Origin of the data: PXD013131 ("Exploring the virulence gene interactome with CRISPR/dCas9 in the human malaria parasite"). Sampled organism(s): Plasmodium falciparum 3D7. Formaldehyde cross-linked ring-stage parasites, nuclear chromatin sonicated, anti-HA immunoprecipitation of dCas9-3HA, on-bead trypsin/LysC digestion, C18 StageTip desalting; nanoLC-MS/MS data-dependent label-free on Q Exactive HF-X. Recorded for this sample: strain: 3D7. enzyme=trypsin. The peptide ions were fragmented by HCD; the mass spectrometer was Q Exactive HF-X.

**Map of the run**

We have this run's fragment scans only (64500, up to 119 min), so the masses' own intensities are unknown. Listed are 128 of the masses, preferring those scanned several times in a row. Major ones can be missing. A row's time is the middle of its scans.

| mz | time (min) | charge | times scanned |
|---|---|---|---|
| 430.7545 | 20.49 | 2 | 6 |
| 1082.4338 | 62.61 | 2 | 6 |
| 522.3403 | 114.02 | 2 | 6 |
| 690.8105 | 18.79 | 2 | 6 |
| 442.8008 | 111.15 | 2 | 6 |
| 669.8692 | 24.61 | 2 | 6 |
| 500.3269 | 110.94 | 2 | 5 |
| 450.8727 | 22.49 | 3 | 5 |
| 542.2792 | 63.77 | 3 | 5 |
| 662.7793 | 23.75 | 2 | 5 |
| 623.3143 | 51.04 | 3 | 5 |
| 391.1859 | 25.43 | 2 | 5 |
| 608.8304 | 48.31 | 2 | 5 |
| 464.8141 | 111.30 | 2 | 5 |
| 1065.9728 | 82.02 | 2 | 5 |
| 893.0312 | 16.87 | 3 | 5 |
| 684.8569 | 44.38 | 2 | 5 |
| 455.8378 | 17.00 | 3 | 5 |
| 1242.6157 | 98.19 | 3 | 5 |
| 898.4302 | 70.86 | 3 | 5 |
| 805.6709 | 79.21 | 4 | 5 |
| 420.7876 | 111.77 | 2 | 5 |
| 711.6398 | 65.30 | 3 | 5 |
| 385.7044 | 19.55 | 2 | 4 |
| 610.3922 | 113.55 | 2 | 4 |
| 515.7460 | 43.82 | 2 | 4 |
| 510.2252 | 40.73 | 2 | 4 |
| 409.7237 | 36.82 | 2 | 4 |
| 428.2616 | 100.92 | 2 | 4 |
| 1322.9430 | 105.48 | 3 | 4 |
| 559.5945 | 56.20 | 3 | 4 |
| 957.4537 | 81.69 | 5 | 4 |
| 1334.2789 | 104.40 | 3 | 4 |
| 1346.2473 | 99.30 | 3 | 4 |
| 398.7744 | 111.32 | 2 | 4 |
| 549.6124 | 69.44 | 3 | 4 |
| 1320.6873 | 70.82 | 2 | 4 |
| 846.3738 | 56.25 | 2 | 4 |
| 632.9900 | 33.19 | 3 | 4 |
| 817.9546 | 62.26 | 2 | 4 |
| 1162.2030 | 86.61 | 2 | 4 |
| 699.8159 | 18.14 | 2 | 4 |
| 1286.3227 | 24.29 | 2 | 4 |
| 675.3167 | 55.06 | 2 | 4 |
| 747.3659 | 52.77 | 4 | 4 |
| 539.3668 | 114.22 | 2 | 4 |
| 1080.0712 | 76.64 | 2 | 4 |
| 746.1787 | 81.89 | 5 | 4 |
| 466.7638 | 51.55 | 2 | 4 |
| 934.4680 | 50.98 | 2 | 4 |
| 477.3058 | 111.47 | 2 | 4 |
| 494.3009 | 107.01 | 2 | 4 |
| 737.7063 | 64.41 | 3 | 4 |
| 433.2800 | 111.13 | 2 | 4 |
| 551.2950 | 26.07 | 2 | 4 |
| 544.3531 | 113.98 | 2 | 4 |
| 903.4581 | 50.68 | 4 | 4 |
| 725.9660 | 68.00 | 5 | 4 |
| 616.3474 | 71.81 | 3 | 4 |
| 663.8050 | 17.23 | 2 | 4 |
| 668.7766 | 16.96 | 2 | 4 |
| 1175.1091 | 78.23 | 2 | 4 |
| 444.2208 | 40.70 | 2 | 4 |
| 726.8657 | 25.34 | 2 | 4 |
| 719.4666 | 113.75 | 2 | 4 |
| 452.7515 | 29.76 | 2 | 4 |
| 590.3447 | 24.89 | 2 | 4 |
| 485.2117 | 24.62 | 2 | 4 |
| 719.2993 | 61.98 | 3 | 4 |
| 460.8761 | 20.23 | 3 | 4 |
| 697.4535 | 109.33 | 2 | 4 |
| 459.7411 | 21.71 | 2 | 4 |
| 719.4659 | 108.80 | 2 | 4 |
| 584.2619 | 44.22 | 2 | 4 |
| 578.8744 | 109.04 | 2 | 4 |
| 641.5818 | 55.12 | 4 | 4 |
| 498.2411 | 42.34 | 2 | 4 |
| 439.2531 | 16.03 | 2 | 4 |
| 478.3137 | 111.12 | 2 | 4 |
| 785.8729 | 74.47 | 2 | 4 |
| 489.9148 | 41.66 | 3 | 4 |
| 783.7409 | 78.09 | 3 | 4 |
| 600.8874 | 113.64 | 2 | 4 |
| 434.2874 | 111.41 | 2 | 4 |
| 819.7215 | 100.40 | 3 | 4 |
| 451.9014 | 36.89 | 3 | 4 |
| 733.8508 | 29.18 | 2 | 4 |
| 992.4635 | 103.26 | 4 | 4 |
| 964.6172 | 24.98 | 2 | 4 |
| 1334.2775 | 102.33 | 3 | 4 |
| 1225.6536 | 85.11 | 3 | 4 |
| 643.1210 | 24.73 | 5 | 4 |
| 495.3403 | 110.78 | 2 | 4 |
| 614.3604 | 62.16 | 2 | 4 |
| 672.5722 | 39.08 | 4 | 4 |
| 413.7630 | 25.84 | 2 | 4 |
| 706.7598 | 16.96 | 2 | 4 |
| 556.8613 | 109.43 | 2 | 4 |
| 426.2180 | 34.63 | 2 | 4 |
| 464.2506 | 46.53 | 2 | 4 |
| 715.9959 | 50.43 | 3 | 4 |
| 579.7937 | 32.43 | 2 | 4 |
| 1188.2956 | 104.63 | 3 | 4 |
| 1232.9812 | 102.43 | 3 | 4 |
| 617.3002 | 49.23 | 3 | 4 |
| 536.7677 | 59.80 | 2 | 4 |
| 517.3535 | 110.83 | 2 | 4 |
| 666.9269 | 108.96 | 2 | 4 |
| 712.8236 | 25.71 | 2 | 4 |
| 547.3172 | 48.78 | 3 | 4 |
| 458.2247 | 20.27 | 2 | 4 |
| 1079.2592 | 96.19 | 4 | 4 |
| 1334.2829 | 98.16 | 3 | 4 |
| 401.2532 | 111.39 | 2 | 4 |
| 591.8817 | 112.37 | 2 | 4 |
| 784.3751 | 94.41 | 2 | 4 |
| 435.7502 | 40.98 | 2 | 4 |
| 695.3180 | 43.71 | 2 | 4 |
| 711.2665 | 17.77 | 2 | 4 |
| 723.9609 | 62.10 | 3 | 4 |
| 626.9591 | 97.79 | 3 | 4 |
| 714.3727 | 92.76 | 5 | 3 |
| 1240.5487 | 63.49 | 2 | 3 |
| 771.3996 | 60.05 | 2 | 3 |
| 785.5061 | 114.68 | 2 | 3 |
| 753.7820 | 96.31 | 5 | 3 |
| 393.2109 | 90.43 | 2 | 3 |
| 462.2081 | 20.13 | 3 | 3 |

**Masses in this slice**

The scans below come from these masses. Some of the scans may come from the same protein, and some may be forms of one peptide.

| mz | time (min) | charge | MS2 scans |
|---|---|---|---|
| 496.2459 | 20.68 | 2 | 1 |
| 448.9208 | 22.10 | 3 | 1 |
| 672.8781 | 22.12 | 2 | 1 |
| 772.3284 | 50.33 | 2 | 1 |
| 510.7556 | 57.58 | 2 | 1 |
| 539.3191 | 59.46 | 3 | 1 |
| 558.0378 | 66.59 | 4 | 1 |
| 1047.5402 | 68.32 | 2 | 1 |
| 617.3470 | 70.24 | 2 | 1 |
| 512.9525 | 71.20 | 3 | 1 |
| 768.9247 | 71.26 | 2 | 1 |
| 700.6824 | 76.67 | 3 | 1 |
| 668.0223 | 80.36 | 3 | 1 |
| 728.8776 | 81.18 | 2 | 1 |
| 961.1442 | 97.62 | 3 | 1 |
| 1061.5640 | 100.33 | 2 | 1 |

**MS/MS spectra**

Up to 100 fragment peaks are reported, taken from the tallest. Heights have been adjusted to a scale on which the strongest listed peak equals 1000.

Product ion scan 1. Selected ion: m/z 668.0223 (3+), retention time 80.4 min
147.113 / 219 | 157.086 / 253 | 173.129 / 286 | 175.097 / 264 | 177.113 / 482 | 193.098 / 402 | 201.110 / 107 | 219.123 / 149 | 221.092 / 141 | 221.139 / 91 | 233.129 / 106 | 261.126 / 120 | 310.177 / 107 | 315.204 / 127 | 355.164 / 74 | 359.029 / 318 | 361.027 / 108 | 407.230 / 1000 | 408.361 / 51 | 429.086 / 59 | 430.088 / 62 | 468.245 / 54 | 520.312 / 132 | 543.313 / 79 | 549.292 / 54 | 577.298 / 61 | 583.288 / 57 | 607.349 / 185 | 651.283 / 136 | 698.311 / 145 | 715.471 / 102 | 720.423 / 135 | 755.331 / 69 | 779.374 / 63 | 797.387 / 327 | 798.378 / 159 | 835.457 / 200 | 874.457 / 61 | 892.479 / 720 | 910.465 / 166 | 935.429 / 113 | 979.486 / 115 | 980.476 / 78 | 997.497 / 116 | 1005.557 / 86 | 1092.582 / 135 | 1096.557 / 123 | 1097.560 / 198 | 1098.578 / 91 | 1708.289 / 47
Best candidate: GYFSKDVISLGDLSLPYK (prob. 99%)
From: Plasmepsin IV (PMIV, Q8IM16)
Interpreted peaks: 147.113 is y1+, 310.177 is y2+, 407.230 is y3+, 520.312 is y4+, 607.349 is y5+, 720.423 is y6+, 835.457 is y7+, 892.479 is y8+, 1005.557 is y9+, 1092.582 is y10+, 221.092 is b2+, 583.288 is b5+, 698.311 is b6+, 797.387 is b7+, 910.465 is b8+, 997.497 is b9+, 874.457 is y8-H2O+, 779.374 is b7-H2O+, 979.486 is b9-H2O+, 980.476 is b9-NH3+, 193.098 is a2+, 233.129 is int PY-CO, 261.126 is int PY

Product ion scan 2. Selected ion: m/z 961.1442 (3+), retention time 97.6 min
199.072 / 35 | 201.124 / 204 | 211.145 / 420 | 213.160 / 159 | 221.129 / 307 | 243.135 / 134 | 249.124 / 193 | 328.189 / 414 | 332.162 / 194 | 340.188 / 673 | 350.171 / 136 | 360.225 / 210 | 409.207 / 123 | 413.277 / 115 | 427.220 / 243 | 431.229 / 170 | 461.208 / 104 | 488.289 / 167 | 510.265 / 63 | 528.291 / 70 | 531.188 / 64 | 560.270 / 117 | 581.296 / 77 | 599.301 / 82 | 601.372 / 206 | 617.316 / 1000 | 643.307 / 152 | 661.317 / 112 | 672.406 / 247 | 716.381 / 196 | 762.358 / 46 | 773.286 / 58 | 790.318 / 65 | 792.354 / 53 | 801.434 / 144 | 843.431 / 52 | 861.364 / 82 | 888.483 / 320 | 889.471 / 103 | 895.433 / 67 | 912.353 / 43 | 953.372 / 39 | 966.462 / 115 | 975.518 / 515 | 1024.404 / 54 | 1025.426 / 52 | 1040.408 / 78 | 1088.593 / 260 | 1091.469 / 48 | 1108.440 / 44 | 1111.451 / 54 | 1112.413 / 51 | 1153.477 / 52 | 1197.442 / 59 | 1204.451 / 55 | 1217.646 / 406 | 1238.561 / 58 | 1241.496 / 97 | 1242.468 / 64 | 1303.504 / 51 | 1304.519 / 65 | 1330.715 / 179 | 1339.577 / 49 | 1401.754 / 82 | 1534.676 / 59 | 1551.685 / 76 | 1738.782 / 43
Best candidate: IVDISYGGDNGFNQAIELSSEALQNVK (prob. 99%)
From: Eukaryotic peptide chain release factor subunit 1 (PF3D7_0212300, O96203)
Interpreted peaks: 360.225 is y3+, 488.289 is y4+, 601.372 is y5+, 672.406 is y6+, 801.434 is y7+, 888.483 is y8+, 975.518 is y9+, 1088.593 is y10+, 1217.646 is y11+, 1330.715 is y12+, 1401.754 is y13+, 213.160 is b2+, 328.189 is b3+, 1238.561 is b12+, 1551.685 is b15+, 1534.676 is b15-NH3+

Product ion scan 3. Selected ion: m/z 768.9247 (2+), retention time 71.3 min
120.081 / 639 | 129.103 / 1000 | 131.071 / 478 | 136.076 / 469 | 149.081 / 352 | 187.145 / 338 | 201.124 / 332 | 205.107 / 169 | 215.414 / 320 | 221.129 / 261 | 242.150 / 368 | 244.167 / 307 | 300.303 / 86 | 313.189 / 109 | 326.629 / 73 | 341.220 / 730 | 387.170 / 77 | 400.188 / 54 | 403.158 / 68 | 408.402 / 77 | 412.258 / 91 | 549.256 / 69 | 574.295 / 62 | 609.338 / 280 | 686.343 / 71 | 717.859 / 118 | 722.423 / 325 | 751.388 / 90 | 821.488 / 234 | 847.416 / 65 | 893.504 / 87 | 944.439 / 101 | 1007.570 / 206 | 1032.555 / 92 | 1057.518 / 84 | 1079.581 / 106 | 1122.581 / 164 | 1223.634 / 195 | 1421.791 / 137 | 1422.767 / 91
Best candidate: ISLTDWVIGNYKK (prob. 99%)
From: Eukaryotic peptide chain release factor subunit 1 (PF3D7_0212300, O96203)
Interpreted peaks: 609.338 is y5+, 722.423 is y6+, 821.488 is y7+, 1007.570 is y8+, 1223.634 is y10+, 201.124 is b2+, 129.103 is y1-H2O+, 136.076 is Y immonium

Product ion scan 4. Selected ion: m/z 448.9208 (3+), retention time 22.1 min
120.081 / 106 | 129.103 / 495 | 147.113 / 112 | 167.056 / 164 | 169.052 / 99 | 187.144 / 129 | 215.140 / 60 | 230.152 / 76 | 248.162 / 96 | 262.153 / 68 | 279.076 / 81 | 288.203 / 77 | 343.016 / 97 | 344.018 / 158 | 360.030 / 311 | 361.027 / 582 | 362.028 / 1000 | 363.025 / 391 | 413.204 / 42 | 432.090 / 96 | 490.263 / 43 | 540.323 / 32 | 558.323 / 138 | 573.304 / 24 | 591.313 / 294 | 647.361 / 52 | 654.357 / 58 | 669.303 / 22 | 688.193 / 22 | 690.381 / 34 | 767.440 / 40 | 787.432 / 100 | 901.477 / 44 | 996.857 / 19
Best candidate: LTTKNPVTNQTK (prob. 99%)
From: Eukaryotic peptide chain release factor subunit 1 (PF3D7_0212300, O96203)
Interpreted peaks: 147.113 is y1+, 248.162 is y2+, 490.263 is y4+, 591.313 is y5+, 690.381 is y6+, 787.432 is y7+, 901.477 is y8+, 215.140 is b2+, 558.323 is b5+, 129.103 is y1-H2O+, 230.152 is y2-H2O+, 573.304 is y5-H2O+, 540.323 is b5-H2O+, 187.144 is a2+

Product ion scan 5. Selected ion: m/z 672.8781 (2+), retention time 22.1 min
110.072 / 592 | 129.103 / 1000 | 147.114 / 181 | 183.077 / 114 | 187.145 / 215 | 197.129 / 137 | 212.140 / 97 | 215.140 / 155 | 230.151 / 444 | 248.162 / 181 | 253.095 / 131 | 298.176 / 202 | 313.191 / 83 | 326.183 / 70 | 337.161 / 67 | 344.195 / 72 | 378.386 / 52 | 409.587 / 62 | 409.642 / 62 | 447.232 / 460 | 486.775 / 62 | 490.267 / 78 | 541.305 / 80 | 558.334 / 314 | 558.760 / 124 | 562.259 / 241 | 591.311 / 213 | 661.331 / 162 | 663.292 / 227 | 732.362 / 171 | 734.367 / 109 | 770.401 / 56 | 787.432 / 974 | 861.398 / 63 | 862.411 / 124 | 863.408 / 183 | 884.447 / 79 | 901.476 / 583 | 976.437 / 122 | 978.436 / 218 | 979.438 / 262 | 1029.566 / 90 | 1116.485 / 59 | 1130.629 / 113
Same neutral mass as scan 4, in a different charge state and at about the same time. The peaks in common include scan 4's b2+, b5+, y1+, y2+, y4+, y5+, y7+ and y8+.
Best candidate: LTTKNPVTNQTK (prob. 99%)
From: Eukaryotic peptide chain release factor subunit 1 (PF3D7_0212300, O96203)
Interpreted peaks: 147.114 is y1+, 248.162 is y2+, 490.267 is y4+, 591.311 is y5+, 787.432 is y7+, 901.476 is y8+, 1029.566 is y9+, 1130.629 is y10+, 215.140 is b2+, 558.334 is b5+, 129.103 is y1-H2O+, 230.151 is y2-H2O+, 770.401 is y7-NH3+, 884.447 is y8-NH3+, 197.129 is b2-H2O+, 298.176 is b3-H2O+, 541.305 is b5-NH3+, 187.145 is a2+, 326.183 is int TKN-H2O, 344.195 is int TKN

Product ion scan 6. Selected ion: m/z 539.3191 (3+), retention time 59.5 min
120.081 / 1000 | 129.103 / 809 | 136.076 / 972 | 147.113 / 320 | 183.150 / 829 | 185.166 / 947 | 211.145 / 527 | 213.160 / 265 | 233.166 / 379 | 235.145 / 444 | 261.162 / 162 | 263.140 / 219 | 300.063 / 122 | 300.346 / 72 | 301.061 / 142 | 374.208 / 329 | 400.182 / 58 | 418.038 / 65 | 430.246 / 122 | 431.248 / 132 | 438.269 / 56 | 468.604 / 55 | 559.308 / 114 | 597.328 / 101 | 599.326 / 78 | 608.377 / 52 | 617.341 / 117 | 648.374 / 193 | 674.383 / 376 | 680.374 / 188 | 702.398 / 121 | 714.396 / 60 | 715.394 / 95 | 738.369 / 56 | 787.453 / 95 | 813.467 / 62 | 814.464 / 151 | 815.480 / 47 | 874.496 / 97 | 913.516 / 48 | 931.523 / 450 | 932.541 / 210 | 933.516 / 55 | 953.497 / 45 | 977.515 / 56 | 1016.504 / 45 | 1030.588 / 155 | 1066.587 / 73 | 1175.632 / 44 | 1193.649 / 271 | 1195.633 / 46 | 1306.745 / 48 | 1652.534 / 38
Best candidate: IVPIYVGSIGNDLKK (prob. 99%)
From: Memo-like protein (PF3D7_0417500.1, C0H4B1)
Interpreted peaks: 147.113 is y1+, 674.383 is y6+, 787.453 is y7+, 874.496 is y8+, 931.523 is y9+, 1030.588 is y10+, 1193.649 is y11+, 597.328 is y11++, 1306.745 is y12+, 702.398 is y13++, 468.604 is y13+++, 213.160 is b2+, 129.103 is y1-H2O+, 913.516 is y9-H2O+, 1175.632 is y11-H2O+, 185.166 is a2+, 374.208 is int PIY, 400.182 is int IGND, 136.076 is Y immonium

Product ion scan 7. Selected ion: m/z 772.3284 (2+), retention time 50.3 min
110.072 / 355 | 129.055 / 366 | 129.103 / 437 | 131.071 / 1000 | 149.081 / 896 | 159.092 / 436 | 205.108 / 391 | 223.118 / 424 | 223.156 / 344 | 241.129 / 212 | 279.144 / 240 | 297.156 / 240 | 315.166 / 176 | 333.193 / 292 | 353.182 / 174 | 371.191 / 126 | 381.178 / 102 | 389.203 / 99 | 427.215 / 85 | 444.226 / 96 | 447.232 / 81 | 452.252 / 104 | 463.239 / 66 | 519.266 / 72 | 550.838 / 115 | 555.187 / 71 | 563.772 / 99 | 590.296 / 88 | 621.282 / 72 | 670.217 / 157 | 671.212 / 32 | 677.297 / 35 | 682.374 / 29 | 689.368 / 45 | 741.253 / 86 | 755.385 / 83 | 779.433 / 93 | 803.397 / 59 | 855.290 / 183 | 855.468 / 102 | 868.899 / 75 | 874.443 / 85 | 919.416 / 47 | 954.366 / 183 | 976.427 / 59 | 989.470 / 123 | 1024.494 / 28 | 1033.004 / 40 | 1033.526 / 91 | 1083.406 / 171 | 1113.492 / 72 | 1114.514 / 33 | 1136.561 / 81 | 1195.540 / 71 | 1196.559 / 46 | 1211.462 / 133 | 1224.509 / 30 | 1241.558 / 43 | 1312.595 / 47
Best candidate: [+42.0106]-MEDHDANVEQWK (prob. 99%)
From: Eukaryotic peptide chain release factor subunit 1 (PF3D7_0212300, O96203)
Interpreted peaks: 333.193 is y2+, 590.296 is y4+, 689.368 is y5+, 803.397 is y6+, 874.443 is y7+, 989.470 is y8+, 563.772 is y9++, 1241.558 is y10+, 621.282 is y10++, 555.187 is b4+, 670.217 is b5+, 741.253 is b6+, 855.290 is b7+, 954.366 is b8+, 1083.406 is b9+, 1211.462 is b10+, 129.103 is y1-H2O+, 444.226 is y3-NH3+, 677.297 is y11-NH3++, 110.072 is H immonium, 159.092 is W immonium

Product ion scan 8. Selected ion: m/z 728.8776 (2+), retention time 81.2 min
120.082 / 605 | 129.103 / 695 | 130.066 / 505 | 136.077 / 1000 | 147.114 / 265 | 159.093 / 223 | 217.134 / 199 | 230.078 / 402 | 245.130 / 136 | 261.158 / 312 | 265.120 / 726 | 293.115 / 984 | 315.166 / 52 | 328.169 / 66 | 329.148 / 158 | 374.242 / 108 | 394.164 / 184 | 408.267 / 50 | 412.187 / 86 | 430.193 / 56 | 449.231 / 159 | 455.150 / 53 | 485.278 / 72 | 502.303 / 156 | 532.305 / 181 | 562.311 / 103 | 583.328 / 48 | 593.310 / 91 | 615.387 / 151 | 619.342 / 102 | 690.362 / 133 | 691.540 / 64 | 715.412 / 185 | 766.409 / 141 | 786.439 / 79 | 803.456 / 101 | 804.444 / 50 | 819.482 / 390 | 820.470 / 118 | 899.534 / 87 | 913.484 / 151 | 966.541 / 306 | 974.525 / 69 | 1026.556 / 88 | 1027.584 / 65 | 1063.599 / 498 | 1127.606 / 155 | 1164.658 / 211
Best candidate: YETPFGFLQINK (prob. 99%)
From: Memo-like protein (PF3D7_0417500.1, C0H4B1)
Interpreted peaks: 147.114 is y1+, 261.158 is y2+, 374.242 is y3+, 502.303 is y4+, 615.387 is y5+, 819.482 is y7+, 966.541 is y8+, 1063.599 is y9+, 532.305 is y9++, 1164.658 is y10+, 293.115 is b2+, 394.164 is b3+, 129.103 is y1-H2O+, 485.278 is y4-NH3+, 265.120 is a2+, 217.134 is int PF-CO, 245.130 is int PF, 562.311 is int PFGFL, 690.362 is int PFGFLQ, 120.082 is F immonium, 136.077 is Y immonium

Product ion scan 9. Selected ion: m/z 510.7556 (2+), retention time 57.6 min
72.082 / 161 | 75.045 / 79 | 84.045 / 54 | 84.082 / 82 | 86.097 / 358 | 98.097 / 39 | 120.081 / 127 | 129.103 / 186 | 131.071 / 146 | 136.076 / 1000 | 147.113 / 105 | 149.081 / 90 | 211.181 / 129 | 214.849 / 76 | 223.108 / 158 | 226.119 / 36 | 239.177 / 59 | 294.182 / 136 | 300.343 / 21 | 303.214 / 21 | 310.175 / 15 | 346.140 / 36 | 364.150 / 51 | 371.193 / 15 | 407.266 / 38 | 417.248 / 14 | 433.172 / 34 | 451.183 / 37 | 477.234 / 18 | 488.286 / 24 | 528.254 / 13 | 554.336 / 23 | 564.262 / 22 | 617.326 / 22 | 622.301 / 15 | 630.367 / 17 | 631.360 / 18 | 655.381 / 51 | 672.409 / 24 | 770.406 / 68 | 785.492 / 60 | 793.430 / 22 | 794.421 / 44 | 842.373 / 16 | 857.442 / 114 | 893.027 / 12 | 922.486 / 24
Best candidate: YSDTFIFK (prob. 99%)
From: Memo-like protein (PF3D7_0417500.1, C0H4B1)
Interpreted peaks: 147.113 is y1+, 294.182 is y2+, 407.266 is y3+, 554.336 is y4+, 655.381 is y5+, 770.406 is y6+, 857.442 is y7+, 129.103 is y1-H2O+, 223.108 is a2+, 346.140 is int DTF-H2O, 364.150 is int DTF, 451.183 is int SDTF, 477.234 is int DTFI, 84.082 is K-NH3 immonium, 86.097 is L/I immonium, 120.081 is F immonium, 136.076 is Y immonium

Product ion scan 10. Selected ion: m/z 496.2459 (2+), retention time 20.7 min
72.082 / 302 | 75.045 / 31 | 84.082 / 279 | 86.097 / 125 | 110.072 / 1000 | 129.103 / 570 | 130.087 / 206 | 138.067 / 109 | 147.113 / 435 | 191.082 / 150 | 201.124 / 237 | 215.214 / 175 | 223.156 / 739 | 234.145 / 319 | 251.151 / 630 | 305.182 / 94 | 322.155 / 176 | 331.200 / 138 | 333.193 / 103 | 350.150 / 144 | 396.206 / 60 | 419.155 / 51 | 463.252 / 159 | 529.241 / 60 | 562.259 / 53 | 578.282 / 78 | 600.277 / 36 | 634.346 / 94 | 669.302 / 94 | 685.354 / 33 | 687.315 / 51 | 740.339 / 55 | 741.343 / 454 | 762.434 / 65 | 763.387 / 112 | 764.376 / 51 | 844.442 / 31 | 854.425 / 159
Best candidate: HLYDASASK (prob. 99%)
From: Plasmepsin IV (PMIV, Q8IM16)
Interpreted peaks: 147.113 is y1+, 234.145 is y2+, 305.182 is y3+, 463.252 is y5+, 578.282 is y6+, 741.343 is y7+, 854.425 is y8+, 251.151 is b2+, 529.241 is b4+, 600.277 is b5+, 687.315 is b6+, 129.103 is y1-H2O+, 130.087 is y1-NH3+, 396.206 is b3-H2O+, 669.302 is b6-H2O+, 740.339 is b7-H2O+, 223.156 is a2+, 84.082 is K-NH3 immonium, 86.097 is L/I immonium, 110.072 is H immonium

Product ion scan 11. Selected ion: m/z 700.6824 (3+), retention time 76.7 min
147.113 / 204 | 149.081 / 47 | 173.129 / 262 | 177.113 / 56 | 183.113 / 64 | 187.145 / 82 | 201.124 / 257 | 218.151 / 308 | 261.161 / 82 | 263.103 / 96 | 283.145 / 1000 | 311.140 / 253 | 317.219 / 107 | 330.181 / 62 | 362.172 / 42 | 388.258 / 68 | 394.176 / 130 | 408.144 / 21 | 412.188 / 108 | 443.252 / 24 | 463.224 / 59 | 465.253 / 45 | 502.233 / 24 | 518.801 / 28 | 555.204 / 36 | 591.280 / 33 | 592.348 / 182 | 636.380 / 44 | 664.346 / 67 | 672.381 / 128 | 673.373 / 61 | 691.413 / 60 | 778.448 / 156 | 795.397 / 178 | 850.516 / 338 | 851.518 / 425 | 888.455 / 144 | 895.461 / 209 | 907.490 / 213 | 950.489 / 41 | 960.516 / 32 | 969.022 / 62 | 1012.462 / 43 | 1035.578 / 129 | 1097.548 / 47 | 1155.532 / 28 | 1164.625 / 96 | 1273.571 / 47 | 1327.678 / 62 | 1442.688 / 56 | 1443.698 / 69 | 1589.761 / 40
Best candidate: YFTVFDYEKESVGFAVAK (prob. 99%)
From: Plasmepsin IV (PMIV, Q8IM16)
Interpreted peaks: 147.113 is y1+, 218.151 is y2+, 317.219 is y3+, 388.258 is y4+, 592.348 is y6+, 691.413 is y7+, 778.448 is y8+, 907.490 is y9+, 1035.578 is y10+, 1164.625 is y11+, 1327.678 is y12+, 664.346 is y12++, 1589.761 is y14+, 795.397 is y14++, 895.461 is y16++, 311.140 is b2+, 412.188 is b3+, 201.124 is y2-NH3+, 394.176 is b3-H2O+, 283.145 is a2+, 263.103 is int FD, 362.172 is int VFD, 408.144 is int DYE

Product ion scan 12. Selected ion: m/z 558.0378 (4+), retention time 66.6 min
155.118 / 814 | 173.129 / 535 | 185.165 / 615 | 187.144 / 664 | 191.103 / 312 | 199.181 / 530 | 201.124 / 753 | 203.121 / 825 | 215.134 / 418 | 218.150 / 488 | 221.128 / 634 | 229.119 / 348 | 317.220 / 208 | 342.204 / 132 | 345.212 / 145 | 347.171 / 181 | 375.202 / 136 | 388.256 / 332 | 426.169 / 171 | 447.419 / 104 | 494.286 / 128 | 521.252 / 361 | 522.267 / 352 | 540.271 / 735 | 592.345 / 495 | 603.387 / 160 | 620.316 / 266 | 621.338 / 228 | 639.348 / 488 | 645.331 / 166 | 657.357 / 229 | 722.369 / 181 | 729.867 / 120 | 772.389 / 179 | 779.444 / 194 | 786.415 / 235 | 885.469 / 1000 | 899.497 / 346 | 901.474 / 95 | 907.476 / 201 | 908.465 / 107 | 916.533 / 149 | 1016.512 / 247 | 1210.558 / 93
Best candidate: KYFTVFDYEKESVGFAVAK via the M+1 peak (prob. 90%)
From: Plasmepsin IV (PMIV, Q8IM16)
Interpreted peaks: 218.150 is y2+, 317.220 is y3+, 388.256 is y4+, 592.345 is y6+, 907.476 is y9+, 540.271 is b4+, 639.348 is b5+, 786.415 is b6+, 201.124 is y2-NH3+, 522.267 is b4-H2O+, 621.338 is b5-H2O+, 375.202 is int VGFA

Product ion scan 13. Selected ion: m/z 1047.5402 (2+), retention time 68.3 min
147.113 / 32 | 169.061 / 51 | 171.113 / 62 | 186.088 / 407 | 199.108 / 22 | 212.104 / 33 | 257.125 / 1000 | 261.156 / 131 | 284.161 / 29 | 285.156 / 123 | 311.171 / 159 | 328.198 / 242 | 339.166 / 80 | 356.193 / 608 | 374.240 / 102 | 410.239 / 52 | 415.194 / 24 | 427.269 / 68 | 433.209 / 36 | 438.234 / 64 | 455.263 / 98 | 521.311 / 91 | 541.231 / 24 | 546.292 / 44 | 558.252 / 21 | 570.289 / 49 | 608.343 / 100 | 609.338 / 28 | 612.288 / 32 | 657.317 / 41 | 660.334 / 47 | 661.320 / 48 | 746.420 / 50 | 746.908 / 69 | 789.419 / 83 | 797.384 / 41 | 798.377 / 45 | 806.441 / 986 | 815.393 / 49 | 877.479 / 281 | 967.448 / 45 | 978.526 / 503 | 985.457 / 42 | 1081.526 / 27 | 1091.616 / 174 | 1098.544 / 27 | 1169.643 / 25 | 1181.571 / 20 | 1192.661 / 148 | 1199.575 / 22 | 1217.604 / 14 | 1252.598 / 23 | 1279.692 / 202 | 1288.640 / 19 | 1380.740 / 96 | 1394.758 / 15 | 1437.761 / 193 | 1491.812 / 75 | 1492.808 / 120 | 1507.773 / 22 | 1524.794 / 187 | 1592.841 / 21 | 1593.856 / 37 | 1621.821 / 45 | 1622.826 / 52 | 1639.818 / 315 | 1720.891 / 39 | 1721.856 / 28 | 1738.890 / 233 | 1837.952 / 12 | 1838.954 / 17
Best candidate: ANAVVDSGTSTITAPTSFLNK (prob. 99%)
From: Plasmepsin IV (PMIV, Q8IM16)
Interpreted peaks: 147.113 is y1+, 261.156 is y2+, 374.240 is y3+, 521.311 is y4+, 608.343 is y5+, 806.441 is y7+, 877.479 is y8+, 978.526 is y9+, 1091.616 is y10+, 1192.661 is y11+, 1279.692 is y12+, 1380.740 is y13+, 1437.761 is y14+, 1524.794 is y15+, 1639.818 is y16+, 1738.890 is y17+, 1837.952 is y18+, 186.088 is b2+, 257.125 is b3+, 356.193 is b4+, 455.263 is b5+, 570.289 is b6+, 657.317 is b7+, 815.393 is b9+, 1217.604 is b13+, 1288.640 is b14+, 789.419 is y7-NH3+, 1507.773 is y15-NH3+, 1621.821 is y16-H2O+, 1720.891 is y17-H2O+, 1721.856 is y17-NH3+, 169.061 is b2-NH3+, 339.166 is b4-NH3+, 438.234 is b5-NH3+, 797.384 is b9-H2O+, 985.457 is b11-H2O+, 1098.544 is b12-H2O+, 328.198 is a4+, 427.269 is a5+, 171.113 is int AV, 199.108 is int PT, 285.156 is int NAV, 433.209 is int PTSF, 546.292 is int PTSFL, 660.334 is int PTSFLN, 1622.826 is y16-H2O+ iso1, 1838.954 is y18+ iso1

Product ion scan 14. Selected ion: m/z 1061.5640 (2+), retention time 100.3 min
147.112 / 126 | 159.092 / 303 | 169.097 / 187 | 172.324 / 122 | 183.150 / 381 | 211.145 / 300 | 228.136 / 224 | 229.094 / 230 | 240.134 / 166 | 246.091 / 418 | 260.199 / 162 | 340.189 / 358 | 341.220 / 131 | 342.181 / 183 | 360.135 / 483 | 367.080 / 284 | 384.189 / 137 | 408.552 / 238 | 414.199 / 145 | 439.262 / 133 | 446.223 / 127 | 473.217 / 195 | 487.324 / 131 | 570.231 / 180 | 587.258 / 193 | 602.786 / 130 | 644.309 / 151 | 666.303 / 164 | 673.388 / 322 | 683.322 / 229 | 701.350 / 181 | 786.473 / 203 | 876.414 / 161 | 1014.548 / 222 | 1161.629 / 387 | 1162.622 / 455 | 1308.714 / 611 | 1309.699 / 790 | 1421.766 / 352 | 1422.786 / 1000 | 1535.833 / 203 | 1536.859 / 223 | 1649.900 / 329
Best candidate: MNNLNILFFNNLGENILK via the M+1 peak (prob. 99%)
From: Elongation of fatty acids protein (PF3D7_0605900, C6KSQ7)
Interpreted peaks: 147.112 is y1+, 260.199 is y2+, 487.324 is y4+, 673.388 is y6+, 786.473 is y7+, 1014.548 is y9+, 1161.629 is y10+, 1308.714 is y11+, 1421.766 is y12+, 246.091 is b2+, 360.135 is b3+, 473.217 is b4+, 587.258 is b5+, 570.231 is b5-NH3+, 683.322 is b6-NH3+, 341.220 is int LNI, 342.181 is int NNL, 414.199 is int NLGE, 1162.622 is y10+ iso1

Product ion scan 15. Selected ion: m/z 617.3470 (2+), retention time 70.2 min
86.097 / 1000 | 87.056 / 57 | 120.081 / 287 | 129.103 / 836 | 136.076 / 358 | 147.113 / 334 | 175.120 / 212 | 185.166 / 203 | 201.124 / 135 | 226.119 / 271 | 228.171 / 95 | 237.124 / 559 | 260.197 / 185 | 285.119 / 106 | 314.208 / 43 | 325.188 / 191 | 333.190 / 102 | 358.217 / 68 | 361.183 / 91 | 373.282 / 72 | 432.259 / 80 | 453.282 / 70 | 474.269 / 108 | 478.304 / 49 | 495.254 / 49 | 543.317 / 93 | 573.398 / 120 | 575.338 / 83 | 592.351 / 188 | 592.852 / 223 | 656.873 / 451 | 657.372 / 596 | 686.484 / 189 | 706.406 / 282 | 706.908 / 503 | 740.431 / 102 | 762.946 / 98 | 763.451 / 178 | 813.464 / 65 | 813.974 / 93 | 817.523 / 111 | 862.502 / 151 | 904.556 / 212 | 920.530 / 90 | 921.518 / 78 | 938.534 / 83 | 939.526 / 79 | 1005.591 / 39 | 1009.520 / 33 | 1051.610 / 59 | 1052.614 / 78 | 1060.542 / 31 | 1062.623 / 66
Best candidate: GNGTSMISLIIK (prob. 99%)
From: Eukaryotic peptide chain release factor subunit 1 (PF3D7_0212300, O96203)
Interpreted peaks: 147.113 is y1+, 260.197 is y2+, 373.282 is y3+, 573.398 is y5+, 686.484 is y6+, 817.523 is y7+, 904.556 is y8+, 1062.623 is y10+, 129.103 is y1-H2O+, 314.208 is int ISL, 86.097 is L/I immonium, 87.056 is N immonium

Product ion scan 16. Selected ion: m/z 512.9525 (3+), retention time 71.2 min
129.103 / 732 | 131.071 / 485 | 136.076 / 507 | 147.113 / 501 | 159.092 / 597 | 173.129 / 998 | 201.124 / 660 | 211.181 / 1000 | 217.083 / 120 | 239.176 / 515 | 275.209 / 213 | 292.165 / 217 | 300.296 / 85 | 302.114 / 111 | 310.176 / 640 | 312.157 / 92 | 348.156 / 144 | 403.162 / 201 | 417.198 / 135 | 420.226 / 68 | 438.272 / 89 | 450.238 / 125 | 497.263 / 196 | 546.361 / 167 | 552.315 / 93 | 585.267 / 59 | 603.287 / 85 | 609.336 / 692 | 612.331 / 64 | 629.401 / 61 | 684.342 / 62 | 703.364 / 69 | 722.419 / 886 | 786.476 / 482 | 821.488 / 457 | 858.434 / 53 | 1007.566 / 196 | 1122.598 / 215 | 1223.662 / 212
Same neutral mass as scan 3, at another charge and at about the same time. Shared peaks include scan 3's b2+, y5+, y6+, y7+ and y8+.
Best candidate: ISLTDWVIGNYKK (prob. 99%)
From: Eukaryotic peptide chain release factor subunit 1 (PF3D7_0212300, O96203)
Interpreted peaks: 147.113 is y1+, 275.209 is y2+, 438.272 is y3+, 552.315 is y4+, 609.336 is y5+, 722.419 is y6+, 821.488 is y7+, 1007.566 is y8+, 1122.598 is y9+, 612.331 is y10++, 201.124 is b2+, 129.103 is y1-H2O+, 173.129 is a2+, 217.083 is int TD, 292.165 is int YK, 302.114 is int DW, 403.162 is int TDW, 417.198 is int SLTD, 136.076 is Y immonium, 159.092 is W immonium

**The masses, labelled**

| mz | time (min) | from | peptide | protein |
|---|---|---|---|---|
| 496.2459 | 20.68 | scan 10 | HLYDASASK | PMIV |
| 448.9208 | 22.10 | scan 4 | LTTKNPVTNQTK | Eukaryotic peptide chain release factor subunit 1 (O96203) |
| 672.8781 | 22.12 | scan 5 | LTTKNPVTNQTK | Eukaryotic peptide chain release factor subunit 1 (O96203) |
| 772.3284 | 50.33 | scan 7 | [+42.0106]-MEDHDANVEQWK | Eukaryotic peptide chain release factor subunit 1 (O96203) |
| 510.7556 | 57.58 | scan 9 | YSDTFIFK | Memo-like protein (C0H4B1) |
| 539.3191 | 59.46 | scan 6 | IVPIYVGSIGNDLKK | Memo-like protein (C0H4B1) |
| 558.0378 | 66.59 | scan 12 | KYFTVFDYEKESVGFAVAK via the M+1 peak | PMIV |
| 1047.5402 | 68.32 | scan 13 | ANAVVDSGTSTITAPTSFLNK | PMIV |
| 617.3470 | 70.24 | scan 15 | GNGTSMISLIIK | Eukaryotic peptide chain release factor subunit 1 (O96203) |
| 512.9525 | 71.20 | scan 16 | ISLTDWVIGNYKK | Eukaryotic peptide chain release factor subunit 1 (O96203) |
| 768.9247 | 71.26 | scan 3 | ISLTDWVIGNYKK | Eukaryotic peptide chain release factor subunit 1 (O96203) |
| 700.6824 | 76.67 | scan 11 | YFTVFDYEKESVGFAVAK | PMIV |
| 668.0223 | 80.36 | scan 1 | GYFSKDVISLGDLSLPYK | PMIV |
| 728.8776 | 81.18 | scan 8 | YETPFGFLQINK | Memo-like protein (C0H4B1) |
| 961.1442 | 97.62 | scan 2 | IVDISYGGDNGFNQAIELSSEALQNVK | Eukaryotic peptide chain release factor subunit 1 (O96203) |
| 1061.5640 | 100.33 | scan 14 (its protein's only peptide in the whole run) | MNNLNILFFNNLGENILK via the M+1 peak | Elongation of fatty acids protein (C6KSQ7) (rests on one peptide) |

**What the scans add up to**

- Scans 1, 10, 11, 12 and 13: 5 peptides of Plasmepsin IV (PMIV, Q8IM16). These scans cover residues 177-185, 205-222, 330-350 and 429-447 of its 449 residues.
- Scans 2, 3, 4, 5, 7, 15 and 16: 5 peptides of Eukaryotic peptide chain release factor subunit 1 (PF3D7_0212300, O96203). These scans cover residues 1-12, 25-36, 249-275, 327-338 and 366-378 of its 427 residues.
- Scans 6, 8 and 9: 3 peptides of Memo-like protein (PF3D7_0417500.1, C0H4B1). These scans cover residues 93-104, 151-165 and 206-213 of its 296 residues.